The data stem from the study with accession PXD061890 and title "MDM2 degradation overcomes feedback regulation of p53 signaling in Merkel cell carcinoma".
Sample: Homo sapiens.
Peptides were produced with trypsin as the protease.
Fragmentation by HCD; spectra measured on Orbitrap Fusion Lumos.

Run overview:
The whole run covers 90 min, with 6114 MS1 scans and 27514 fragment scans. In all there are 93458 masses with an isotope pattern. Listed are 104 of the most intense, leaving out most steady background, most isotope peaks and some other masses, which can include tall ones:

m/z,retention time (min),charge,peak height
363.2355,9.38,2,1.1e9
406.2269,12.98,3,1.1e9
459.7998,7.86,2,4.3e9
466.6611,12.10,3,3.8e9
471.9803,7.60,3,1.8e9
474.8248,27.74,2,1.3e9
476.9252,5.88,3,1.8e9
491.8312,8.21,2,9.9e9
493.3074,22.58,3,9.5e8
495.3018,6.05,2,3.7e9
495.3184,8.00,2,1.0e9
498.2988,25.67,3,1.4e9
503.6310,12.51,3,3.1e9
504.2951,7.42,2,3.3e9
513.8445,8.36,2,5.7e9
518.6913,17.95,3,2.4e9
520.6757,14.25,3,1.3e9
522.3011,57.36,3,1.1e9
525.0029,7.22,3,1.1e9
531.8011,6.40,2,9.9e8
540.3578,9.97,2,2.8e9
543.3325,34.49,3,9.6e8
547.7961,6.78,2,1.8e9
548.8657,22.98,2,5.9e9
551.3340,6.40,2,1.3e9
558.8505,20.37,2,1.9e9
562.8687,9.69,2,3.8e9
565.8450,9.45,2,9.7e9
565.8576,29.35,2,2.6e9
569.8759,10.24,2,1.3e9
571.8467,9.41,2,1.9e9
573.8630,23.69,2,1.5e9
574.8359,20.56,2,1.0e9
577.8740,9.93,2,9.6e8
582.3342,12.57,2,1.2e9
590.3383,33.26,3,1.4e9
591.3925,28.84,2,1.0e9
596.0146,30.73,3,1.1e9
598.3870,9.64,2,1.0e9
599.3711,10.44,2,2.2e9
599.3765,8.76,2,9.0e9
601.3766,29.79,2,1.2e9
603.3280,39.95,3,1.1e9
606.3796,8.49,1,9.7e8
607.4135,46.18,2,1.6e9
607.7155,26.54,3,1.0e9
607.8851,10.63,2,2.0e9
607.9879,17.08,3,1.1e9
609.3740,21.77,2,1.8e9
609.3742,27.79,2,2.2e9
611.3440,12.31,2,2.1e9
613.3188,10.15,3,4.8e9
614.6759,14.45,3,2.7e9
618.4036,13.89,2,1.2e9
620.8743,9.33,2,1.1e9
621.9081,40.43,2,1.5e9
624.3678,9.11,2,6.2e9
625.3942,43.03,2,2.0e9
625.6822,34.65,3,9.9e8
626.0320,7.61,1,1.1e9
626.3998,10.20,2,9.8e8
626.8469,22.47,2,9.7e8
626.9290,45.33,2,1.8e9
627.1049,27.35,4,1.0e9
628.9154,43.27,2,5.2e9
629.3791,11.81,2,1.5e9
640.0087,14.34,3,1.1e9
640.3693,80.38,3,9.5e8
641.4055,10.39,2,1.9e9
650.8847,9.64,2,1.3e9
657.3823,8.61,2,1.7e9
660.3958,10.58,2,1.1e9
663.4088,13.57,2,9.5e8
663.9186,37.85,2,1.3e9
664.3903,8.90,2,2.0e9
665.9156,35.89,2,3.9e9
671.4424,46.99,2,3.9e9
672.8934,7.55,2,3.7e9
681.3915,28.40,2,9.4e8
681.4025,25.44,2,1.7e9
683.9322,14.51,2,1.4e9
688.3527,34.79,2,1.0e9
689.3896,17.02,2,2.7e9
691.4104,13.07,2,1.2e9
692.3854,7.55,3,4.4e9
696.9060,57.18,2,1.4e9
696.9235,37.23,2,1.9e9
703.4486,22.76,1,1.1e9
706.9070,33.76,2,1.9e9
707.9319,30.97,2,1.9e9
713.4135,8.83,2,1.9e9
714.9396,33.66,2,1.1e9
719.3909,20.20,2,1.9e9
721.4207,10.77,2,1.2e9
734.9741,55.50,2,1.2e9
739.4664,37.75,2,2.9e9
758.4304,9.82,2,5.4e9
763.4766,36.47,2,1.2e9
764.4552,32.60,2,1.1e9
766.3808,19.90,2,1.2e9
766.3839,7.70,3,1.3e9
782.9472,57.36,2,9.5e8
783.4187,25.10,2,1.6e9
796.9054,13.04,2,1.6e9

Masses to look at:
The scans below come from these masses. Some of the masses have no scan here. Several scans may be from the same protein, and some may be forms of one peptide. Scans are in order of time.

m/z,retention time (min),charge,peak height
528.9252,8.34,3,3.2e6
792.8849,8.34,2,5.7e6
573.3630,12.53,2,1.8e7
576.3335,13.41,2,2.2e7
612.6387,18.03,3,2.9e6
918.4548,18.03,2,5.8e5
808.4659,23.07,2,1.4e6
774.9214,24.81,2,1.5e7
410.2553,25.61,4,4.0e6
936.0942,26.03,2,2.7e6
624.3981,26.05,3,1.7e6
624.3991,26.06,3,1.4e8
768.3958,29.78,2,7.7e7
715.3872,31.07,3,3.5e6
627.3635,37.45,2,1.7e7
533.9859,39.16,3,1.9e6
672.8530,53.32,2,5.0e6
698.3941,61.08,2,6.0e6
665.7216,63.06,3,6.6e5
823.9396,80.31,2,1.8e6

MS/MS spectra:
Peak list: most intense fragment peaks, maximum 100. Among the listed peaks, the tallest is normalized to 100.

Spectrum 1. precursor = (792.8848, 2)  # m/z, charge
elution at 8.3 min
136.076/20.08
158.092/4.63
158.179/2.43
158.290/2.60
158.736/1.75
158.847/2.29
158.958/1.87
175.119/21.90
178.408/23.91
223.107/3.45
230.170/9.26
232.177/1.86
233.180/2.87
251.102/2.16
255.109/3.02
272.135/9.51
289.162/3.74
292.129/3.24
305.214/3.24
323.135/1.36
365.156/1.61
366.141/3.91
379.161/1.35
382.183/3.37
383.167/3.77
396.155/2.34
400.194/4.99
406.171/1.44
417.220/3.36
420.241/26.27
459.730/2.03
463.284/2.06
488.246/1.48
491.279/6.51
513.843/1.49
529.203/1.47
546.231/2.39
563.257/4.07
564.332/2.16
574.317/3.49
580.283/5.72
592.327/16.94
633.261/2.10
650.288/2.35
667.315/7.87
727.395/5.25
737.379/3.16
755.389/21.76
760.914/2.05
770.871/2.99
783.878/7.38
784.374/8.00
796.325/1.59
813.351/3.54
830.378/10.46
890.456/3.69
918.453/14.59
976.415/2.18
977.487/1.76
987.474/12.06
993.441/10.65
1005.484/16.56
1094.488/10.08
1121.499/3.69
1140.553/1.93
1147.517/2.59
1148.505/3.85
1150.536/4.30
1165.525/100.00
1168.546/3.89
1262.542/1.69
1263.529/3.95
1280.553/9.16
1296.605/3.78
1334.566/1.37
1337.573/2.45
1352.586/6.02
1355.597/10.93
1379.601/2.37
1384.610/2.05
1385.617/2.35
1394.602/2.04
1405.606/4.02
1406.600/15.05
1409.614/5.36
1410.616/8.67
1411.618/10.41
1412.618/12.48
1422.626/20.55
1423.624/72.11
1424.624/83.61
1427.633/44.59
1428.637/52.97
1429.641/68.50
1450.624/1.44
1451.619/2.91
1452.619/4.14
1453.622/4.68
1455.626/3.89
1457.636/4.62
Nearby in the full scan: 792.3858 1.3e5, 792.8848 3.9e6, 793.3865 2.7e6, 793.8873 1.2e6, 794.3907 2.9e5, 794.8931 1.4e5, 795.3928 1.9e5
Proposed sequence: (+304.21)-DATYYSYQNR
Confidence: confident
Source protein: Histone acetyltransferase p300 (EP300, Q09472)
Peak labels: 1165.525 y9 | 420.241 b1 | 175.119 y1 | 755.389 b4 | 136.076 imm. Y | 592.327 b3 | 1005.484 b6 | 918.453 b5 | 987.474 b6-H2O | 993.441 y7 | 830.378 y6 | 1094.488 y8 | 272.135 y2-NH3 | 784.374 p-NH3++ | 667.315 y5 | 783.878 p-H2O++ | 491.279 b2 | 580.283 y4 | 727.395 a4 | 400.194 y3-NH3 | 158.092 y1-NH3 | 1150.536 b7-H2O | 563.257 y4-NH3 | 1168.546 b7 | 1148.505 y9-NH3 | 1296.605 b8 | 289.162 y2 | 890.456 a5 | 813.351 y6-NH3 | 574.317 b3-H2O | 417.220 y3 | 305.214 tag ion | 737.379 b4-H2O | 1147.517 y9-H2O | 650.288 y5-NH3 | 976.415 y7-NH3 | 564.332 a3 | 463.284 a2 | 1140.553 a7 | 977.487 a6 | 406.171 internal YQN | 379.161 internal SYQ

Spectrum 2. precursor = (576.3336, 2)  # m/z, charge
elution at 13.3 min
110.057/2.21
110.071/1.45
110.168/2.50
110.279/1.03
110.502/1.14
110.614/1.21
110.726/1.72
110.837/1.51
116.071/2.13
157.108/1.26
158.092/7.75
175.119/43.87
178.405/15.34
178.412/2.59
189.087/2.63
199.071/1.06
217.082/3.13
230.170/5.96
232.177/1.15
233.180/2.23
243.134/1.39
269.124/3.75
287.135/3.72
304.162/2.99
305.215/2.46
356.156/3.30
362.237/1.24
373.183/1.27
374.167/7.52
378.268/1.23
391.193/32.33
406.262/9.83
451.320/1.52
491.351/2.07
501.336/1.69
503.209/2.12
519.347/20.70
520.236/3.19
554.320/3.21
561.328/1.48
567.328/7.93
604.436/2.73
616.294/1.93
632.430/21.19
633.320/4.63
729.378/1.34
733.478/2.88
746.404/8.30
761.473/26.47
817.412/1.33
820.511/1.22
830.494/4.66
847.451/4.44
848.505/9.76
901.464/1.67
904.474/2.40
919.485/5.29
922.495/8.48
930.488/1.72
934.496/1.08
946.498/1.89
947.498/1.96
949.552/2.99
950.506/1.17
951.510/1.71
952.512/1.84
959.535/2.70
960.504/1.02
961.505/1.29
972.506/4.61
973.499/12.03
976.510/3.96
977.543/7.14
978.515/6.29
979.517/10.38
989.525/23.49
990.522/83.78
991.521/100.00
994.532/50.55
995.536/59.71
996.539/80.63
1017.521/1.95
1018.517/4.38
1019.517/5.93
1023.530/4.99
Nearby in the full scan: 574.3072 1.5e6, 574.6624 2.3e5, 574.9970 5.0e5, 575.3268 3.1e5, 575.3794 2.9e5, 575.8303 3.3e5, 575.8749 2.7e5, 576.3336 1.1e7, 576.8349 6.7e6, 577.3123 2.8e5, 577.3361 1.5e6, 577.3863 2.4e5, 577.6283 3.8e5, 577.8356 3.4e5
Proposed sequence: (+304.21)-TILESER
Confidence: leaning
Close rivals: (+304.21)-TLLESER, doubtful
Source protein: Nucleolar protein 9 (NOP9, Q86U38) (or a close relative)
Peak labels, taking the likeliest candidate: 175.119 y1 | 391.193 y3 | 761.473 b4 | 632.430 b3 | 519.347 b2 | 406.262 b1 | 848.505 b5 | 746.404 y6 | 567.328 p-H2O++ | 158.092 y1-NH3 | 374.167 y3-NH3 | 977.543 b6 | 830.494 b5-H2O | 633.320 y5 | 287.135 y2-NH3 | 520.236 y4 | 304.162 y2 | 949.552 a6 | 733.478 a4 | 604.436 a3 | 959.535 b6-H2O | 305.215 tag ion | 503.209 y4-NH3 | 491.351 a2 | 616.294 y5-NH3 | 501.336 b2-H2O | 729.378 y6-NH3 | 373.183 y3-H2O | 157.108 y1-H2O | 378.268 a1 | 820.511 a5

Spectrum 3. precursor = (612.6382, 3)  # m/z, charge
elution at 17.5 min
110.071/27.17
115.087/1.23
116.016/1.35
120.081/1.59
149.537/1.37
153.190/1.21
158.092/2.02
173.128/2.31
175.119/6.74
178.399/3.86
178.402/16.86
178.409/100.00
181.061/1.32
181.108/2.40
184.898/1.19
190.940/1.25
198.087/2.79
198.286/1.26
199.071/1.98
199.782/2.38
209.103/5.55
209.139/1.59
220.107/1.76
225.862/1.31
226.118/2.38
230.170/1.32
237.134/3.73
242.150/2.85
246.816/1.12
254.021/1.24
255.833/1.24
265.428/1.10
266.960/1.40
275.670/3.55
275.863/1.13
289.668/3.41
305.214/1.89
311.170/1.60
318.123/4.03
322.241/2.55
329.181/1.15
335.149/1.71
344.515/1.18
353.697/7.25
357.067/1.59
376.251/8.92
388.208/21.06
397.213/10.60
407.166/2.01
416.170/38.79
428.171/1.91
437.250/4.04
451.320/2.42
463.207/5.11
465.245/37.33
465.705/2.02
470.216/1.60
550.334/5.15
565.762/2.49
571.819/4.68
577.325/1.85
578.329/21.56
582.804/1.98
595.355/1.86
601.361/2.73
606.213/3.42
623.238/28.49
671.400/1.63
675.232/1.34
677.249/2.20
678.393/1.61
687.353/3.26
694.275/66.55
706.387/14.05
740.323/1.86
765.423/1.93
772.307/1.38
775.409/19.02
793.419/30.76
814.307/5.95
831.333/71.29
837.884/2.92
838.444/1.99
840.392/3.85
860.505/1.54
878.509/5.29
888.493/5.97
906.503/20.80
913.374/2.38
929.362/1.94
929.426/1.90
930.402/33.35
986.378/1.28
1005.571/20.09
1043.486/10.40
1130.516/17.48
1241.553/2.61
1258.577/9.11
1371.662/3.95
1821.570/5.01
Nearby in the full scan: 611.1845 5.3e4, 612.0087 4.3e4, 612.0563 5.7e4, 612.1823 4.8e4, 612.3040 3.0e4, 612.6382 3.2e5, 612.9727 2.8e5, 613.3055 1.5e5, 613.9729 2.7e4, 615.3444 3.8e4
Proposed sequence: (+304.21)-C(+57.02)IQSLVHAC(+57.02)QC(+57.02)R
Confidence: confident
Source protein: Histone acetyltransferase p300 (EP300, Q09472) (or a close relative)
Peak labels: 831.333 y6 | 694.275 y5 | 416.170 y6++ | 465.245 b1 | 930.402 y7 | 793.419 b4 | 623.238 y4 | 110.071 imm. H | 578.329 b2 | 906.503 b5 | 1005.571 b6 | 775.409 b4-H2O | 1130.516 y9 | 706.387 b3 | 1043.486 y8 | 1258.577 y10 | 175.119 y1 | 888.493 b5-H2O | 814.307 y6-NH3 | 209.103 internal HA | 878.509 a5 | 550.334 a2 | 463.207 y3 | 571.819 b7++ | 437.250 a1 | 318.123 y2-NH3 | 1371.662 y11 | 237.134 internal VH | 606.213 y4-NH3 | 687.353 b9++ | 242.150 internal IQ | 1241.553 y10-NH3 | 565.762 y9++ | 181.108 internal HA-CO | 913.374 y7-NH3 | 677.249 y5-NH3 | 465.705 y7++ | 158.092 y1-NH3 | 765.423 a4 | 305.214 tag ion | 335.149 y2 | 678.393 a3 | 311.170 internal IQS-H2O | 209.139 internal VH-CO | 329.181 internal IQS

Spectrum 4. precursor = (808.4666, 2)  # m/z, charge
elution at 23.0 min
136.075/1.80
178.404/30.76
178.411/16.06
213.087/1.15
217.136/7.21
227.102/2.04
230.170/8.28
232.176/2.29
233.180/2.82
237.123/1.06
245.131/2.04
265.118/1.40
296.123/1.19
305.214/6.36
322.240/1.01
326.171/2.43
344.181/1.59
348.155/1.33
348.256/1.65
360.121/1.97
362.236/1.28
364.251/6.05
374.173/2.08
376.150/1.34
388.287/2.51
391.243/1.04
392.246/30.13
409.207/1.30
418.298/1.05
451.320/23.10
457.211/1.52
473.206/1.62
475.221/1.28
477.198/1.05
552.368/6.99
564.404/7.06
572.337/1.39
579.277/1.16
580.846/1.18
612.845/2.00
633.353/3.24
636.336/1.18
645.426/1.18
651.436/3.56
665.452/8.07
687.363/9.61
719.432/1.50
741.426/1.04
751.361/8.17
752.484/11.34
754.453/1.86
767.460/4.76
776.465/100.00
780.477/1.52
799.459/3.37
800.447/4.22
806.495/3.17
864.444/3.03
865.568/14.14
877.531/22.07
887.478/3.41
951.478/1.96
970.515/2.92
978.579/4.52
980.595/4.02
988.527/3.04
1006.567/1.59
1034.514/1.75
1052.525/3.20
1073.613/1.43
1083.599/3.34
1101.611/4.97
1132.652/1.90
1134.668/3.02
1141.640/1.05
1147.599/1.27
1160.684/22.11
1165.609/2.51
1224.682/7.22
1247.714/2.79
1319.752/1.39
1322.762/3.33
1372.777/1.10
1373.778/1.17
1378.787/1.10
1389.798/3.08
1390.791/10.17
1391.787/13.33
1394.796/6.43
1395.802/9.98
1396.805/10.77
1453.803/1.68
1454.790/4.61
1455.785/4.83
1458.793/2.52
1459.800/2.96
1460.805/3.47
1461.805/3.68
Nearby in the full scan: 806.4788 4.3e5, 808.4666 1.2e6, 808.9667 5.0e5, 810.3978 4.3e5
Proposed sequence: (+304.21)-SPM(+15.99)DLSTIK(+304.21)
Confidence: confident
Source protein: Histone acetyltransferase p300 (EP300, Q09472)
Peak labels: 776.465 p-CH4SO++ | 392.246 b1 | 451.320 y1 | 1160.684 y8-CH4SO | 865.568 y5 | 752.484 y4 | 687.363 b4-CH4SO | 751.361 b4 | 665.452 y3 | 1224.682 y8 | 564.404 y2 | 305.214 tag ion | 364.251 a1 | 1101.611 b8-CH4SO | 800.447 b5-CH4SO | 980.595 y6 | 887.478 b6-CH4SO | 799.459 p-H2O++ | 1052.525 b7 | 988.527 b7-CH4SO | 864.444 b5 | 1165.609 b8 | 612.845 y8++ | 360.121 internal PM(+15.99)D | 951.478 b6 | 1034.514 b7-H2O | 473.206 internal PM(+15.99)DL | 572.337 b3-CH4SO | 1147.599 b8-H2O | 636.336 b3 | 580.846 y8-CH4SO++

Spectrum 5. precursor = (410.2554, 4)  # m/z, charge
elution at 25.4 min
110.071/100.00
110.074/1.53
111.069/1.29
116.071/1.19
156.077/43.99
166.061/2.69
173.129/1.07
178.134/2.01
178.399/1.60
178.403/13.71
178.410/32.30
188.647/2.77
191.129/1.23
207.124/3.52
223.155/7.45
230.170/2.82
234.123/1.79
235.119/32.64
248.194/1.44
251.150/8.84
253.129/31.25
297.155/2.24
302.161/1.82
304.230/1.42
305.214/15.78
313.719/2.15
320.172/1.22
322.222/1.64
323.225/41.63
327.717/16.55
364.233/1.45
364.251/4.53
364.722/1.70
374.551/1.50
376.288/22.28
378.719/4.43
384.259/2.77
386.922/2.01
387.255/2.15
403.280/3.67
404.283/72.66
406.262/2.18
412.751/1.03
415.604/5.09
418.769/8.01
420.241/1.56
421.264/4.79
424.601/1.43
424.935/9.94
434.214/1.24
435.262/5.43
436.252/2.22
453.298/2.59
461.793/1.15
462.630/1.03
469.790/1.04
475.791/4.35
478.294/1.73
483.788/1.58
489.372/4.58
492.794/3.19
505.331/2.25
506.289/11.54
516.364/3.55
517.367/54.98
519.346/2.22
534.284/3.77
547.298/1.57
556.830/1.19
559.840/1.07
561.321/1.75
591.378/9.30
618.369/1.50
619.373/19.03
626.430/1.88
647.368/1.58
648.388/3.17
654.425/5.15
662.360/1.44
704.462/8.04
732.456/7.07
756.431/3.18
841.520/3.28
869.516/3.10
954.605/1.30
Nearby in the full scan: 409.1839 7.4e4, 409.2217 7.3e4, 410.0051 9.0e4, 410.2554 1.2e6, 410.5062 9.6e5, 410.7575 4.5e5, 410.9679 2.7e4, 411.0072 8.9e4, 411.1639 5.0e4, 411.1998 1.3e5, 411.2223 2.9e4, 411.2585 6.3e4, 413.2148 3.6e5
Proposed sequence: not identified

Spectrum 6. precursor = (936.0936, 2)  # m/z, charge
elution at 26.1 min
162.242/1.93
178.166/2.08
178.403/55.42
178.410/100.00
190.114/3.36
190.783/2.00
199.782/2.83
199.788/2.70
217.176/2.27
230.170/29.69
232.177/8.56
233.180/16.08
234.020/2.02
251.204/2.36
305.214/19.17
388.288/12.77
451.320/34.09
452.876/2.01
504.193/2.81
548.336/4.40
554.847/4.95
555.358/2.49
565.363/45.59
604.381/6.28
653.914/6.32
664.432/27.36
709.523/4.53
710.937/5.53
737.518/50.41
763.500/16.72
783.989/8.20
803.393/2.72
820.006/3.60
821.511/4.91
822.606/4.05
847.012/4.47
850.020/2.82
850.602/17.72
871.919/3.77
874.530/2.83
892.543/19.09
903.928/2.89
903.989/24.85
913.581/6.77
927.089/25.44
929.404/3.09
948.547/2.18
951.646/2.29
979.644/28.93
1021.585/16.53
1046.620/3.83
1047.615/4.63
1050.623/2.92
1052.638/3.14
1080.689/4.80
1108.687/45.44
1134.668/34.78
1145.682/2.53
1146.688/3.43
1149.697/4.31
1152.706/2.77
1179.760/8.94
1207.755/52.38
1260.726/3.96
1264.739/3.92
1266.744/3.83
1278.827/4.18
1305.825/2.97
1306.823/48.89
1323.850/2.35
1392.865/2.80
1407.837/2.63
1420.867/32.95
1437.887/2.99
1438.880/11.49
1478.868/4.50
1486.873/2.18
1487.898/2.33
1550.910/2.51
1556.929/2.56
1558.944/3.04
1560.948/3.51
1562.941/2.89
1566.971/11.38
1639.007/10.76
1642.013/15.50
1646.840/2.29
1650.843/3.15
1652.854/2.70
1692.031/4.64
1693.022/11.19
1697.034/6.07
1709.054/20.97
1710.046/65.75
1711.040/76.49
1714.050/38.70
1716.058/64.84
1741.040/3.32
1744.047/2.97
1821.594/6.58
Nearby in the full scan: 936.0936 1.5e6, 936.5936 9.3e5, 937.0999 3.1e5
Proposed sequence: (+304.21)-K(+304.21)LEEVVNK(+304.21)
Confidence: confident
Source protein: Zinc finger CCCH domain-containing protein 15 (ZC3H15, Q8WU90)
Peak labels: 1207.755 b5 | 737.518 b1 | 1306.823 b6 | 565.363 y2 | 1108.687 b4 | 1134.668 y7 | 451.320 y1 | 1420.867 b7 | 979.644 b3 | 664.432 y3 | 927.089 p-H2O++ | 305.214 tag ion | 892.543 y5 | 850.602 b2 | 763.500 y4 | 1021.585 y6 | 1179.760 a5 | 653.914 b6++ | 604.381 b5++ | 710.937 b7++ | 554.847 b4++ | 1080.689 a4 | 709.523 a1 | 548.336 y2-NH3 | 1278.827 a6 | 822.606 a2 | 874.530 y5-H2O | 1392.865 a7 | 951.646 a3

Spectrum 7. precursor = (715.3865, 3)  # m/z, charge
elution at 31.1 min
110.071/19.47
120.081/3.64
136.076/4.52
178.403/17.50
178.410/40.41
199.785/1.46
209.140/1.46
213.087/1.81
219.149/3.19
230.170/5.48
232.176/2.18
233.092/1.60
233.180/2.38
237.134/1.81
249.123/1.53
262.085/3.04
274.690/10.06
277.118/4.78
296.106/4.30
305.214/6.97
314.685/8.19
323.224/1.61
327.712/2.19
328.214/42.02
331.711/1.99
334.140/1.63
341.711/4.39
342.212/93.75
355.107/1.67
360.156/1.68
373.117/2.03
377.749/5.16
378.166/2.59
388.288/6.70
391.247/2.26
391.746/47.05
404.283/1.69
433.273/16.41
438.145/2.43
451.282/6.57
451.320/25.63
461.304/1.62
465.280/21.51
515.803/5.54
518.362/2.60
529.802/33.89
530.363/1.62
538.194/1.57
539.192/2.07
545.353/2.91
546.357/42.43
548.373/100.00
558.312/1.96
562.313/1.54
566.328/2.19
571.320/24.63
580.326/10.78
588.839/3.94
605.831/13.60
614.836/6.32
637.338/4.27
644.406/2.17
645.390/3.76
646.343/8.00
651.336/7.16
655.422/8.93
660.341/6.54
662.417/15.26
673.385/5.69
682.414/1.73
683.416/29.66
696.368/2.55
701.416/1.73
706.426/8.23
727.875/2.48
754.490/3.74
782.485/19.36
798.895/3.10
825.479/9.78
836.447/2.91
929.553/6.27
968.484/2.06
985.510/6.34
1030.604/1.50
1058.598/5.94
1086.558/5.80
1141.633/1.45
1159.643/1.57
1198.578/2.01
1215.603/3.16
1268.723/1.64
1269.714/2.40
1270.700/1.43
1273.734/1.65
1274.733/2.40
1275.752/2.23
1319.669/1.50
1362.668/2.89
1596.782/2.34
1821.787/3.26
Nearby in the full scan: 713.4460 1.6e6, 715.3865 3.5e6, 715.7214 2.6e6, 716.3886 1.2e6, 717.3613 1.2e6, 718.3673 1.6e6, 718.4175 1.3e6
Proposed sequence: (+304.21)-QLHVFETC(+57.02)YNPK(+304.21)
Confidence: confident
Source protein: WD repeat domain phosphoinositide-interacting protein 3 (WDR45B, Q5MNZ6)
Peak labels: 548.373 y2 | 342.212 b3++ | 391.746 b4++ | 546.357 b2 | 529.802 b6++ | 683.416 b3 | 451.320 y1 | 571.320 b7-H2O++ | 465.280 b5++ | 110.071 imm. H | 782.485 b4 | 433.273 b1 | 662.417 y3 | 580.326 b7++ | 274.690 y2++ | 825.479 y4 | 655.422 a3 | 651.336 b8-H2O++ | 305.214 tag ion | 660.341 b8++ | 985.510 y5 | 929.553 b5 | 1058.598 b6 | 1086.558 y6 | 277.118 internal FE | 136.076 imm. Y | 645.390 y3-NH3 | 754.490 a4 | 120.081 imm. F | 1215.603 y7 | 798.895 b10++ | 262.085 internal TC(+57.02) | 1362.668 y8 | 518.362 a2 | 378.166 internal FET | 438.145 internal C(+57.02)YN | 1596.782 b10 | 644.406 y3-H2O | 539.192 internal TC(+57.02)YN | 968.484 y5-NH3 | 1198.578 y7-NH3 | 331.711 y3++ | 237.134 internal HV | 360.156 internal FET-H2O | 530.363 y2-H2O | 538.194 internal FETC(+57.02) | 1159.643 b7 | 249.123 internal FE-CO | 1319.669 b8 | 1030.604 a6 | 209.140 internal HV-CO | 1141.633 b7-H2O

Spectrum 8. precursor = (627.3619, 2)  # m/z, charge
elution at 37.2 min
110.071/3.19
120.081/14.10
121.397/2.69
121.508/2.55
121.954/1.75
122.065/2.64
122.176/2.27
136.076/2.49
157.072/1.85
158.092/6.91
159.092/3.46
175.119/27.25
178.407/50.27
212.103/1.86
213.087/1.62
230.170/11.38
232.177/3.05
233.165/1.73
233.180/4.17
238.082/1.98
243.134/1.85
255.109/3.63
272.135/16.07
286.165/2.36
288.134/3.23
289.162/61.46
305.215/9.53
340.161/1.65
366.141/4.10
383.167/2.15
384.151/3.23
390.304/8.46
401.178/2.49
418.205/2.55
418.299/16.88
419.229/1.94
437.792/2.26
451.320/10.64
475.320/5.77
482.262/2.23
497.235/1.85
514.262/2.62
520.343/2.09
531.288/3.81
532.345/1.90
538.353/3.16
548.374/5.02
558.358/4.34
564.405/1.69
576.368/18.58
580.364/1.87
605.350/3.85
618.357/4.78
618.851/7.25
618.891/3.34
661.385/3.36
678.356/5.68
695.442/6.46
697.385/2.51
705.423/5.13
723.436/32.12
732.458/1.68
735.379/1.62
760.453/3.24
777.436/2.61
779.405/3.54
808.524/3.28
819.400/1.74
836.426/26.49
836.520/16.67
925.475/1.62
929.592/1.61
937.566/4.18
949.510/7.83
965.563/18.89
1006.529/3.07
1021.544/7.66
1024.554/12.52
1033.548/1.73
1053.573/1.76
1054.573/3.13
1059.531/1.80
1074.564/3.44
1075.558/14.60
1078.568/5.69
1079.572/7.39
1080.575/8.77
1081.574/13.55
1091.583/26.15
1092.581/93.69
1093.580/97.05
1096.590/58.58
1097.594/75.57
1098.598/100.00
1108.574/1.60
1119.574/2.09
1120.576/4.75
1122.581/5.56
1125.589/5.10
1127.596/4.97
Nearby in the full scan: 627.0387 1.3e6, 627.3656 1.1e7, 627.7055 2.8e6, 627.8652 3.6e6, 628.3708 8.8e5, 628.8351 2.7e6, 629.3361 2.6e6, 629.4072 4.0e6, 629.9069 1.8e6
Proposed sequence: (+304.21)-LGTFLENR
Confidence: confident
Source protein: Histone acetyltransferase p300 (EP300, Q09472)
Peak labels: 289.162 y2 | 723.436 b4 | 175.119 y1 | 836.426 y7 | 965.563 b6 | 576.368 b3 | 418.299 b1 | 836.520 b5 | 272.135 y2-NH3 | 120.081 imm. F | 305.215 tag ion | 390.304 a1 | 618.851 p-NH3++ | 158.092 y1-NH3 | 695.442 a4 | 475.320 b2 | 678.356 y5 | 705.423 b4-H2O | 548.374 a3 | 618.357 p-H2O++ | 558.358 b3-H2O | 937.566 a6 | 531.288 y4 | 779.405 y6 | 808.524 a5 | 514.262 y4-NH3 | 418.205 y3 | 401.178 y3-NH3 | 419.229 internal GTFL | 819.400 y7-NH3

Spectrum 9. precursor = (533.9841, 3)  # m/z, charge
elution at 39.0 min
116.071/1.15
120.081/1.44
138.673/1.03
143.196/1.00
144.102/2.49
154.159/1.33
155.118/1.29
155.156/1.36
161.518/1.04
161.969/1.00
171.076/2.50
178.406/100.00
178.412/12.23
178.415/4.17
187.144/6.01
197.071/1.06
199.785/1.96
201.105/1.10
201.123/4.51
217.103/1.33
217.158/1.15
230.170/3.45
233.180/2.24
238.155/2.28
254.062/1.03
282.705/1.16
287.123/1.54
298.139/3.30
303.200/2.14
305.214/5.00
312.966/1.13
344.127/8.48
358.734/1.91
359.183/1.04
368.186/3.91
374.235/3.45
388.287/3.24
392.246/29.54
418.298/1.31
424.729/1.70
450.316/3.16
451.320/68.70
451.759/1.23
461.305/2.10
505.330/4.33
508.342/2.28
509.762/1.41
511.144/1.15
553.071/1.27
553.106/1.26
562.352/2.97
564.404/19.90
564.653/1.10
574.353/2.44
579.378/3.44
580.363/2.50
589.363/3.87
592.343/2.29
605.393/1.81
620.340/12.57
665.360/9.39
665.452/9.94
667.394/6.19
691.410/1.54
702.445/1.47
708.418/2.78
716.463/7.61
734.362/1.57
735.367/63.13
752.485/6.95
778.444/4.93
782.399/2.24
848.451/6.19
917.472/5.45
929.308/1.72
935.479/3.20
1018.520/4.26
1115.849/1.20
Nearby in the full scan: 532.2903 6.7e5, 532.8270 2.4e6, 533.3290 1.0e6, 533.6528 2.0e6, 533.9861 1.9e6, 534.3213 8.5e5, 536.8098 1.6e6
Against scan 4, this peptide measures about 15.99 Da lighter. Shared peaks include scan 4's b1, y1, y2, y3 and y4. Moved by the same mass: that scan's b3 to 620.340, b4 to 735.367, b5 to 848.451, b6 to 935.479.
Proposed sequence: (+304.21)-SPMDLSTIK(+304.21)
Confidence: fairly confident
Source protein: Histone acetyltransferase p300 (EP300, Q09472)
Peak labels: 451.320 y1 | 735.367 b4 | 392.246 b1 | 564.404 y2 | 620.340 b3 | 665.452 y3 | 344.127 internal PMD | 752.485 y4 | 848.451 b5 | 917.472 b6-H2O | 305.214 tag ion | 201.123 internal LS | 1018.520 b7-H2O | 935.479 b6 | 592.343 a3 | 461.305 a2 | 282.705 y2++

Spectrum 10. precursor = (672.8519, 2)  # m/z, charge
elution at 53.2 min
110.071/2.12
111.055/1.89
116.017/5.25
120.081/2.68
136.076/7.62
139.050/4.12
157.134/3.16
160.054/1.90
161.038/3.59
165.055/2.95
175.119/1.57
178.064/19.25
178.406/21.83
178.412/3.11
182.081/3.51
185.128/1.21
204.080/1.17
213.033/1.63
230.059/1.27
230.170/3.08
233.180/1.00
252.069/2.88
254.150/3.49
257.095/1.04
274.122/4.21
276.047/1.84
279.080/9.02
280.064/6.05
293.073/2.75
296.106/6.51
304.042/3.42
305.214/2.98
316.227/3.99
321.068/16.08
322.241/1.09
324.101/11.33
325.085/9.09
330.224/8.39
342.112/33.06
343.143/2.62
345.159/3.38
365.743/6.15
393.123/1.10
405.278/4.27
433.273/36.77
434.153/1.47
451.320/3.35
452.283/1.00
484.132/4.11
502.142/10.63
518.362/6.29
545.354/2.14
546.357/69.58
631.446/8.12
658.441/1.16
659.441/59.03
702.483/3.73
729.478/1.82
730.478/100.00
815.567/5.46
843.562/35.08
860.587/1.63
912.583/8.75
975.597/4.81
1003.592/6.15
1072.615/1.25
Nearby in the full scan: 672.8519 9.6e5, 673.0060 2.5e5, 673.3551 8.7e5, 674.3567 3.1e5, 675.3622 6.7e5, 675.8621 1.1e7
Proposed sequence: (+304.21)-QLIALC(+57.02)C(+57.02)Y
Confidence: confident
Source protein: Histone acetyltransferase p300 (EP300, Q09472) (or a close relative)
Peak labels: 730.478 b4 | 546.357 b2 | 659.441 b3 | 433.273 b1 | 843.562 b5 | 342.112 y2 | 321.068 internal C(+57.02)C(+57.02) | 324.101 y2-H2O | 502.142 y3 | 631.446 a3 | 136.076 imm. Y | 518.362 a2 | 1003.592 b6 | 815.567 a5 | 975.597 a6 | 405.278 a1 | 274.122 internal LC(+57.02) | 484.132 y3-H2O | 702.483 a4 | 182.081 y1 | 345.159 internal ALC(+57.02) | 157.134 internal IA-CO | 305.214 tag ion | 293.073 internal C(+57.02)C(+57.02)-CO | 434.153 internal LC(+57.02)C(+57.02) | 185.128 internal IA

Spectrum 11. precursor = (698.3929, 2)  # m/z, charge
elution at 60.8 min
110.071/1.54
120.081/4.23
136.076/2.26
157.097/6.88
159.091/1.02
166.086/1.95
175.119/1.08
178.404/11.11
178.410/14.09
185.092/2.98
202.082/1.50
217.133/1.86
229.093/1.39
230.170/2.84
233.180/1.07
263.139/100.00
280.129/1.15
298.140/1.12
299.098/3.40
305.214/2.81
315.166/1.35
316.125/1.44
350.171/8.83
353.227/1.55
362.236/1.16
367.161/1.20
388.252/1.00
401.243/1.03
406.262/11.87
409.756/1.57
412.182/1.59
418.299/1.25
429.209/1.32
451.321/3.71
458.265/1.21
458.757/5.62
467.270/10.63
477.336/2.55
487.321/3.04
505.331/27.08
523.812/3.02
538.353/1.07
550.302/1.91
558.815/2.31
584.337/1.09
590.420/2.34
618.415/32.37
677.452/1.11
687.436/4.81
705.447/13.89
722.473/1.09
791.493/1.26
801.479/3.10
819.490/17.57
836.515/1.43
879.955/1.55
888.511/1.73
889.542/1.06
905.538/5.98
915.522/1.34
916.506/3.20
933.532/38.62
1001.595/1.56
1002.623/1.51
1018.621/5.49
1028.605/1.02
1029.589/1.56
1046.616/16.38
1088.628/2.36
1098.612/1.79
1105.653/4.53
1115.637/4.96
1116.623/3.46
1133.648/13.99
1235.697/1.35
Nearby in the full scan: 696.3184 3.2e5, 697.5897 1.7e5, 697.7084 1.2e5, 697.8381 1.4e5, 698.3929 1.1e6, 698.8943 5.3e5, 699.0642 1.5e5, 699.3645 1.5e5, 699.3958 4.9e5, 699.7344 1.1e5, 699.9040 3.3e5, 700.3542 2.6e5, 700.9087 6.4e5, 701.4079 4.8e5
Proposed sequence: (+304.21)-TVLSNNLSPF
Confidence: confident
Source protein: Histone acetyltransferase p300 (EP300, Q09472)
Peak labels: 263.139 y2 | 933.532 b6 | 618.415 b3 | 505.331 b2 | 819.490 b5 | 1046.616 b7 | 1133.648 b8 | 705.447 b4 | 406.262 b1 | 350.171 y3 | 157.097 internal SP-CO | 905.538 a6 | 1018.621 a7 | 1115.637 b8-H2O | 687.436 b4-H2O | 1105.653 a8 | 120.081 imm. F | 1116.623 b8-NH3 | 916.506 b6-NH3 | 801.479 b5-H2O | 487.321 b2-H2O | 185.092 internal SP | 305.214 tag ion | 477.336 a2 | 590.420 a3 | 166.086 y1 | 1029.589 b7-NH3 | 202.082 internal SN | 316.125 internal SNN | 229.093 internal NN | 315.166 internal LSN | 915.522 b6-H2O | 429.209 internal LSNN | 791.493 a5 | 677.452 a4 | 1028.605 b7-H2O

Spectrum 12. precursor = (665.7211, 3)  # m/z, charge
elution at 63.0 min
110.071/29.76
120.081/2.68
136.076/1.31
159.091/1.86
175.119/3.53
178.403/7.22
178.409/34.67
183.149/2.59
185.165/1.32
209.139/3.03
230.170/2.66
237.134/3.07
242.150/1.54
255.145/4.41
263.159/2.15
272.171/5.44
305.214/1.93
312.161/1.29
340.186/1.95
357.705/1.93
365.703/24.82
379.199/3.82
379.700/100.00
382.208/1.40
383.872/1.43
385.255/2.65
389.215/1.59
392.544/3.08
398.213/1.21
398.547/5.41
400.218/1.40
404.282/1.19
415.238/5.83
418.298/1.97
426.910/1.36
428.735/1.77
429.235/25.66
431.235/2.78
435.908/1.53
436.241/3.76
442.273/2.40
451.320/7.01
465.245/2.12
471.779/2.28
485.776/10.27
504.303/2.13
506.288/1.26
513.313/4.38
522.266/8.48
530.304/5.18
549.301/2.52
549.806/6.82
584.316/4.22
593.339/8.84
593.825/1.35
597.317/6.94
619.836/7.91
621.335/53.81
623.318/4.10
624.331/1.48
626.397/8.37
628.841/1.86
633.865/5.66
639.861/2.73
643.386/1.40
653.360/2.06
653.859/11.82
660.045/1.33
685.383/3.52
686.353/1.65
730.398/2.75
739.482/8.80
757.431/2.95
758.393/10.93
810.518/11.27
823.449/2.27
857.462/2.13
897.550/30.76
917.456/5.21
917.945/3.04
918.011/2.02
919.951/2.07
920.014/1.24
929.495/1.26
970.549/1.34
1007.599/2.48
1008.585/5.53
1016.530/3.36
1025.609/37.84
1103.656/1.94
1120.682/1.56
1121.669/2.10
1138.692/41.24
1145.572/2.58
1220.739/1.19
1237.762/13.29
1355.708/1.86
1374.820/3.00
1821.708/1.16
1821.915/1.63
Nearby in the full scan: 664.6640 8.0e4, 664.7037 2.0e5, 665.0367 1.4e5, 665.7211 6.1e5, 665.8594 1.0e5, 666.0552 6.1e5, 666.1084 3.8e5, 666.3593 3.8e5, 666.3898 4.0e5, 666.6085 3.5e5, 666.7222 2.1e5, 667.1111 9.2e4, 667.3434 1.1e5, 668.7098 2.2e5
Proposed sequence: (+304.21)-C(+57.02)GVHVLQSALLQLPR
Confidence: confident
Source protein: Nucleolar protein 9 (NOP9, Q86U38)
Peak labels: 379.700 b4++ | 621.335 b3 | 1138.692 y10 | 1025.609 y9 | 897.550 y8 | 110.071 imm. H | 429.235 b5++ | 1237.762 y11 | 810.518 y7 | 758.393 b4 | 485.776 b6++ | 593.339 a3 | 739.482 y6 | 522.266 b2 | 626.397 y5 | 619.836 b9-H2O++ | 549.806 b7++ | 1008.585 y9-NH3 | 272.171 y2 | 255.145 y2-NH3 | 513.313 y4 | 584.316 b8-H2O++ | 175.119 y1 | 685.383 b10++ | 237.134 internal VH | 209.139 internal VH-CO | 1374.820 y12 | 730.398 a4 | 385.255 y3 | 1007.599 y9-H2O | 504.303 y9-H2O++ | 857.462 b5 | 465.245 b1 | 1121.669 y10-NH3 | 305.214 tag ion | 628.841 b9++ | 1120.682 y10-H2O | 242.150 internal LQ | 400.218 internal LQSA | 970.549 b6 | 660.045 p-NH3+++ | 1220.739 y11-NH3

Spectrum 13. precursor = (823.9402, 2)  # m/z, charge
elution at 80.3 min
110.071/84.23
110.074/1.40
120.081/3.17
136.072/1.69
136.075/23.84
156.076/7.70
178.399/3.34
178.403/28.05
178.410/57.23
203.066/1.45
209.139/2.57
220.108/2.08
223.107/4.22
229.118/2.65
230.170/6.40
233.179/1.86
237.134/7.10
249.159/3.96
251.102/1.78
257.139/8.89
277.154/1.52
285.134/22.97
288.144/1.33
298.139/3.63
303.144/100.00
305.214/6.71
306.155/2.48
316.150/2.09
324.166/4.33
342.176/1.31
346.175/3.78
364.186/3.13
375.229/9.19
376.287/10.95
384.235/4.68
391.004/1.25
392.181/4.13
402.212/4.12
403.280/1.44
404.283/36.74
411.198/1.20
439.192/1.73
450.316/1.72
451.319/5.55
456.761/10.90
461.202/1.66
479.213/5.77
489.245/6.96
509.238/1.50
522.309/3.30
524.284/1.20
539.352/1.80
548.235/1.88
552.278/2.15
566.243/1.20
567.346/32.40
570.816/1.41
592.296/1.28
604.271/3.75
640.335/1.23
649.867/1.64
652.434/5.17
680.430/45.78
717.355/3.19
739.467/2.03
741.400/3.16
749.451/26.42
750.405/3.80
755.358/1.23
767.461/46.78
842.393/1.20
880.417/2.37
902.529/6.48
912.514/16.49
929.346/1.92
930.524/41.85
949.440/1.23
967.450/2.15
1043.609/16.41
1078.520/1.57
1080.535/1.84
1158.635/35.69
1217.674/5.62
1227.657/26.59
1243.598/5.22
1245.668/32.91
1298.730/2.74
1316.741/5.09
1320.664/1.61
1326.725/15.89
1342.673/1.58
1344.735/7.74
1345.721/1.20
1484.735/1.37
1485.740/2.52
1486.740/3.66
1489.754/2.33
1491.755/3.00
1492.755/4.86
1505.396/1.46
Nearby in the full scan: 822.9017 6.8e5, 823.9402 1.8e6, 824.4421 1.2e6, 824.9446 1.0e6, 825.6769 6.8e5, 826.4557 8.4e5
Proposed sequence: (+304.21)-VYISYLDSVHF
Confidence: confident
Source protein: Histone acetyltransferase p300 (EP300, Q09472)
Peak labels: 303.144 y2 | 110.071 imm. H | 767.461 b4 | 680.430 b3 | 930.524 b5 | 404.283 b1 | 1158.635 b7 | 1245.668 b8 | 567.346 b2 | 1227.657 b8-H2O | 749.451 b4-H2O | 136.075 imm. Y | 285.134 y2-H2O | 912.514 b5-H2O | 1043.609 b6 | 1326.725 b9-H2O | 376.287 a1 | 1344.735 b9 | 237.134 internal VH | 489.245 y4 | 305.214 tag ion | 902.529 a5 | 479.213 internal SYLD | 1217.674 a8 | 1243.598 y10 | 652.434 a3 | 1316.741 a9 | 324.166 internal SVH | 223.107 internal SY-CO | 392.181 internal YLD | 402.212 y3 | 249.159 internal YI-CO | 346.175 internal YIS-H2O | 604.271 y5 | 298.139 internal LDS-H2O | 717.355 y6 | 120.081 imm. F | 741.400 b10++ | 364.186 internal YIS | 229.118 internal LD | 209.139 internal VH-CO | 306.155 internal SVH-H2O | 880.417 y7 | 967.450 y8 | 316.150 internal LDS | 739.467 a4 | 1080.535 y9 | 539.352 a2 | 251.102 internal SY | 439.192 internal DSVH | 277.154 internal YI | 203.066 internal DS | 949.440 y8-H2O

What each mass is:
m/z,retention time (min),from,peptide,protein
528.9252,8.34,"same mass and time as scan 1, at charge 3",(+304.21)-DATYYSYQNR,EP300
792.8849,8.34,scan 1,(+304.21)-DATYYSYQNR,EP300
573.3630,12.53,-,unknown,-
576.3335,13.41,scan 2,(+304.21)-TILESER (I or L uncertain),NOP9 (or a close relative)
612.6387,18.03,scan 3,(+304.21)-C(+57.02)IQSLVHAC(+57.02)QC(+57.02)R,EP300 (or a close relative)
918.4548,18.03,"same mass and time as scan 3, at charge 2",(+304.21)-C(+57.02)IQSLVHAC(+57.02)QC(+57.02)R,EP300 (or a close relative)
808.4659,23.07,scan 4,(+304.21)-SPM(+15.99)DLSTIK(+304.21),EP300
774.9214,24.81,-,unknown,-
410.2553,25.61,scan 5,unknown,-
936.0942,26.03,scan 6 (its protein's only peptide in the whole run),(+304.21)-K(+304.21)LEEVVNK(+304.21),ZC3H15 (rests on one peptide)
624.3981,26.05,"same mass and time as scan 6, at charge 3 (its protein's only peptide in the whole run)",(+304.21)-K(+304.21)LEEVVNK(+304.21),ZC3H15 (rests on one peptide)
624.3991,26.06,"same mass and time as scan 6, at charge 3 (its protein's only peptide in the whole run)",(+304.21)-K(+304.21)LEEVVNK(+304.21),ZC3H15 (rests on one peptide)
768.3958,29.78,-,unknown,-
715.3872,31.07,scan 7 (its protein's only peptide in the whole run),(+304.21)-QLHVFETC(+57.02)YNPK(+304.21),WDR45B (rests on one peptide)
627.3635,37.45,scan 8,(+304.21)-LGTFLENR,EP300
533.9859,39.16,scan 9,(+304.21)-SPMDLSTIK(+304.21),EP300
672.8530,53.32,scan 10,(+304.21)-QLIALC(+57.02)C(+57.02)Y,EP300 (or a close relative)
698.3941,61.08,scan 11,(+304.21)-TVLSNNLSPF,EP300
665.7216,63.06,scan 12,(+304.21)-C(+57.02)GVHVLQSALLQLPR,NOP9
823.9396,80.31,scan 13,(+304.21)-VYISYLDSVHF,EP300

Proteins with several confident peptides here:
- Scans 1, 3, 4, 8, 9, 10, 11 and 13: 7 peptides of Histone acetyltransferase p300 (EP300, Q09472). These scans cover residues 278-287, 1095-1103, 1188-1197, 1298-1305, 1393-1403, 1738-1749 and 1784-1791 of its 2414 residues. 2 of the peptides could also come from a close relative.
- Scans 2 and 12: 2 peptides of Nucleolar protein 9 (NOP9, Q86U38). These scans cover residues 141-155 and 217-223 of its 636 residues. 1 of the peptides could also come from a close relative.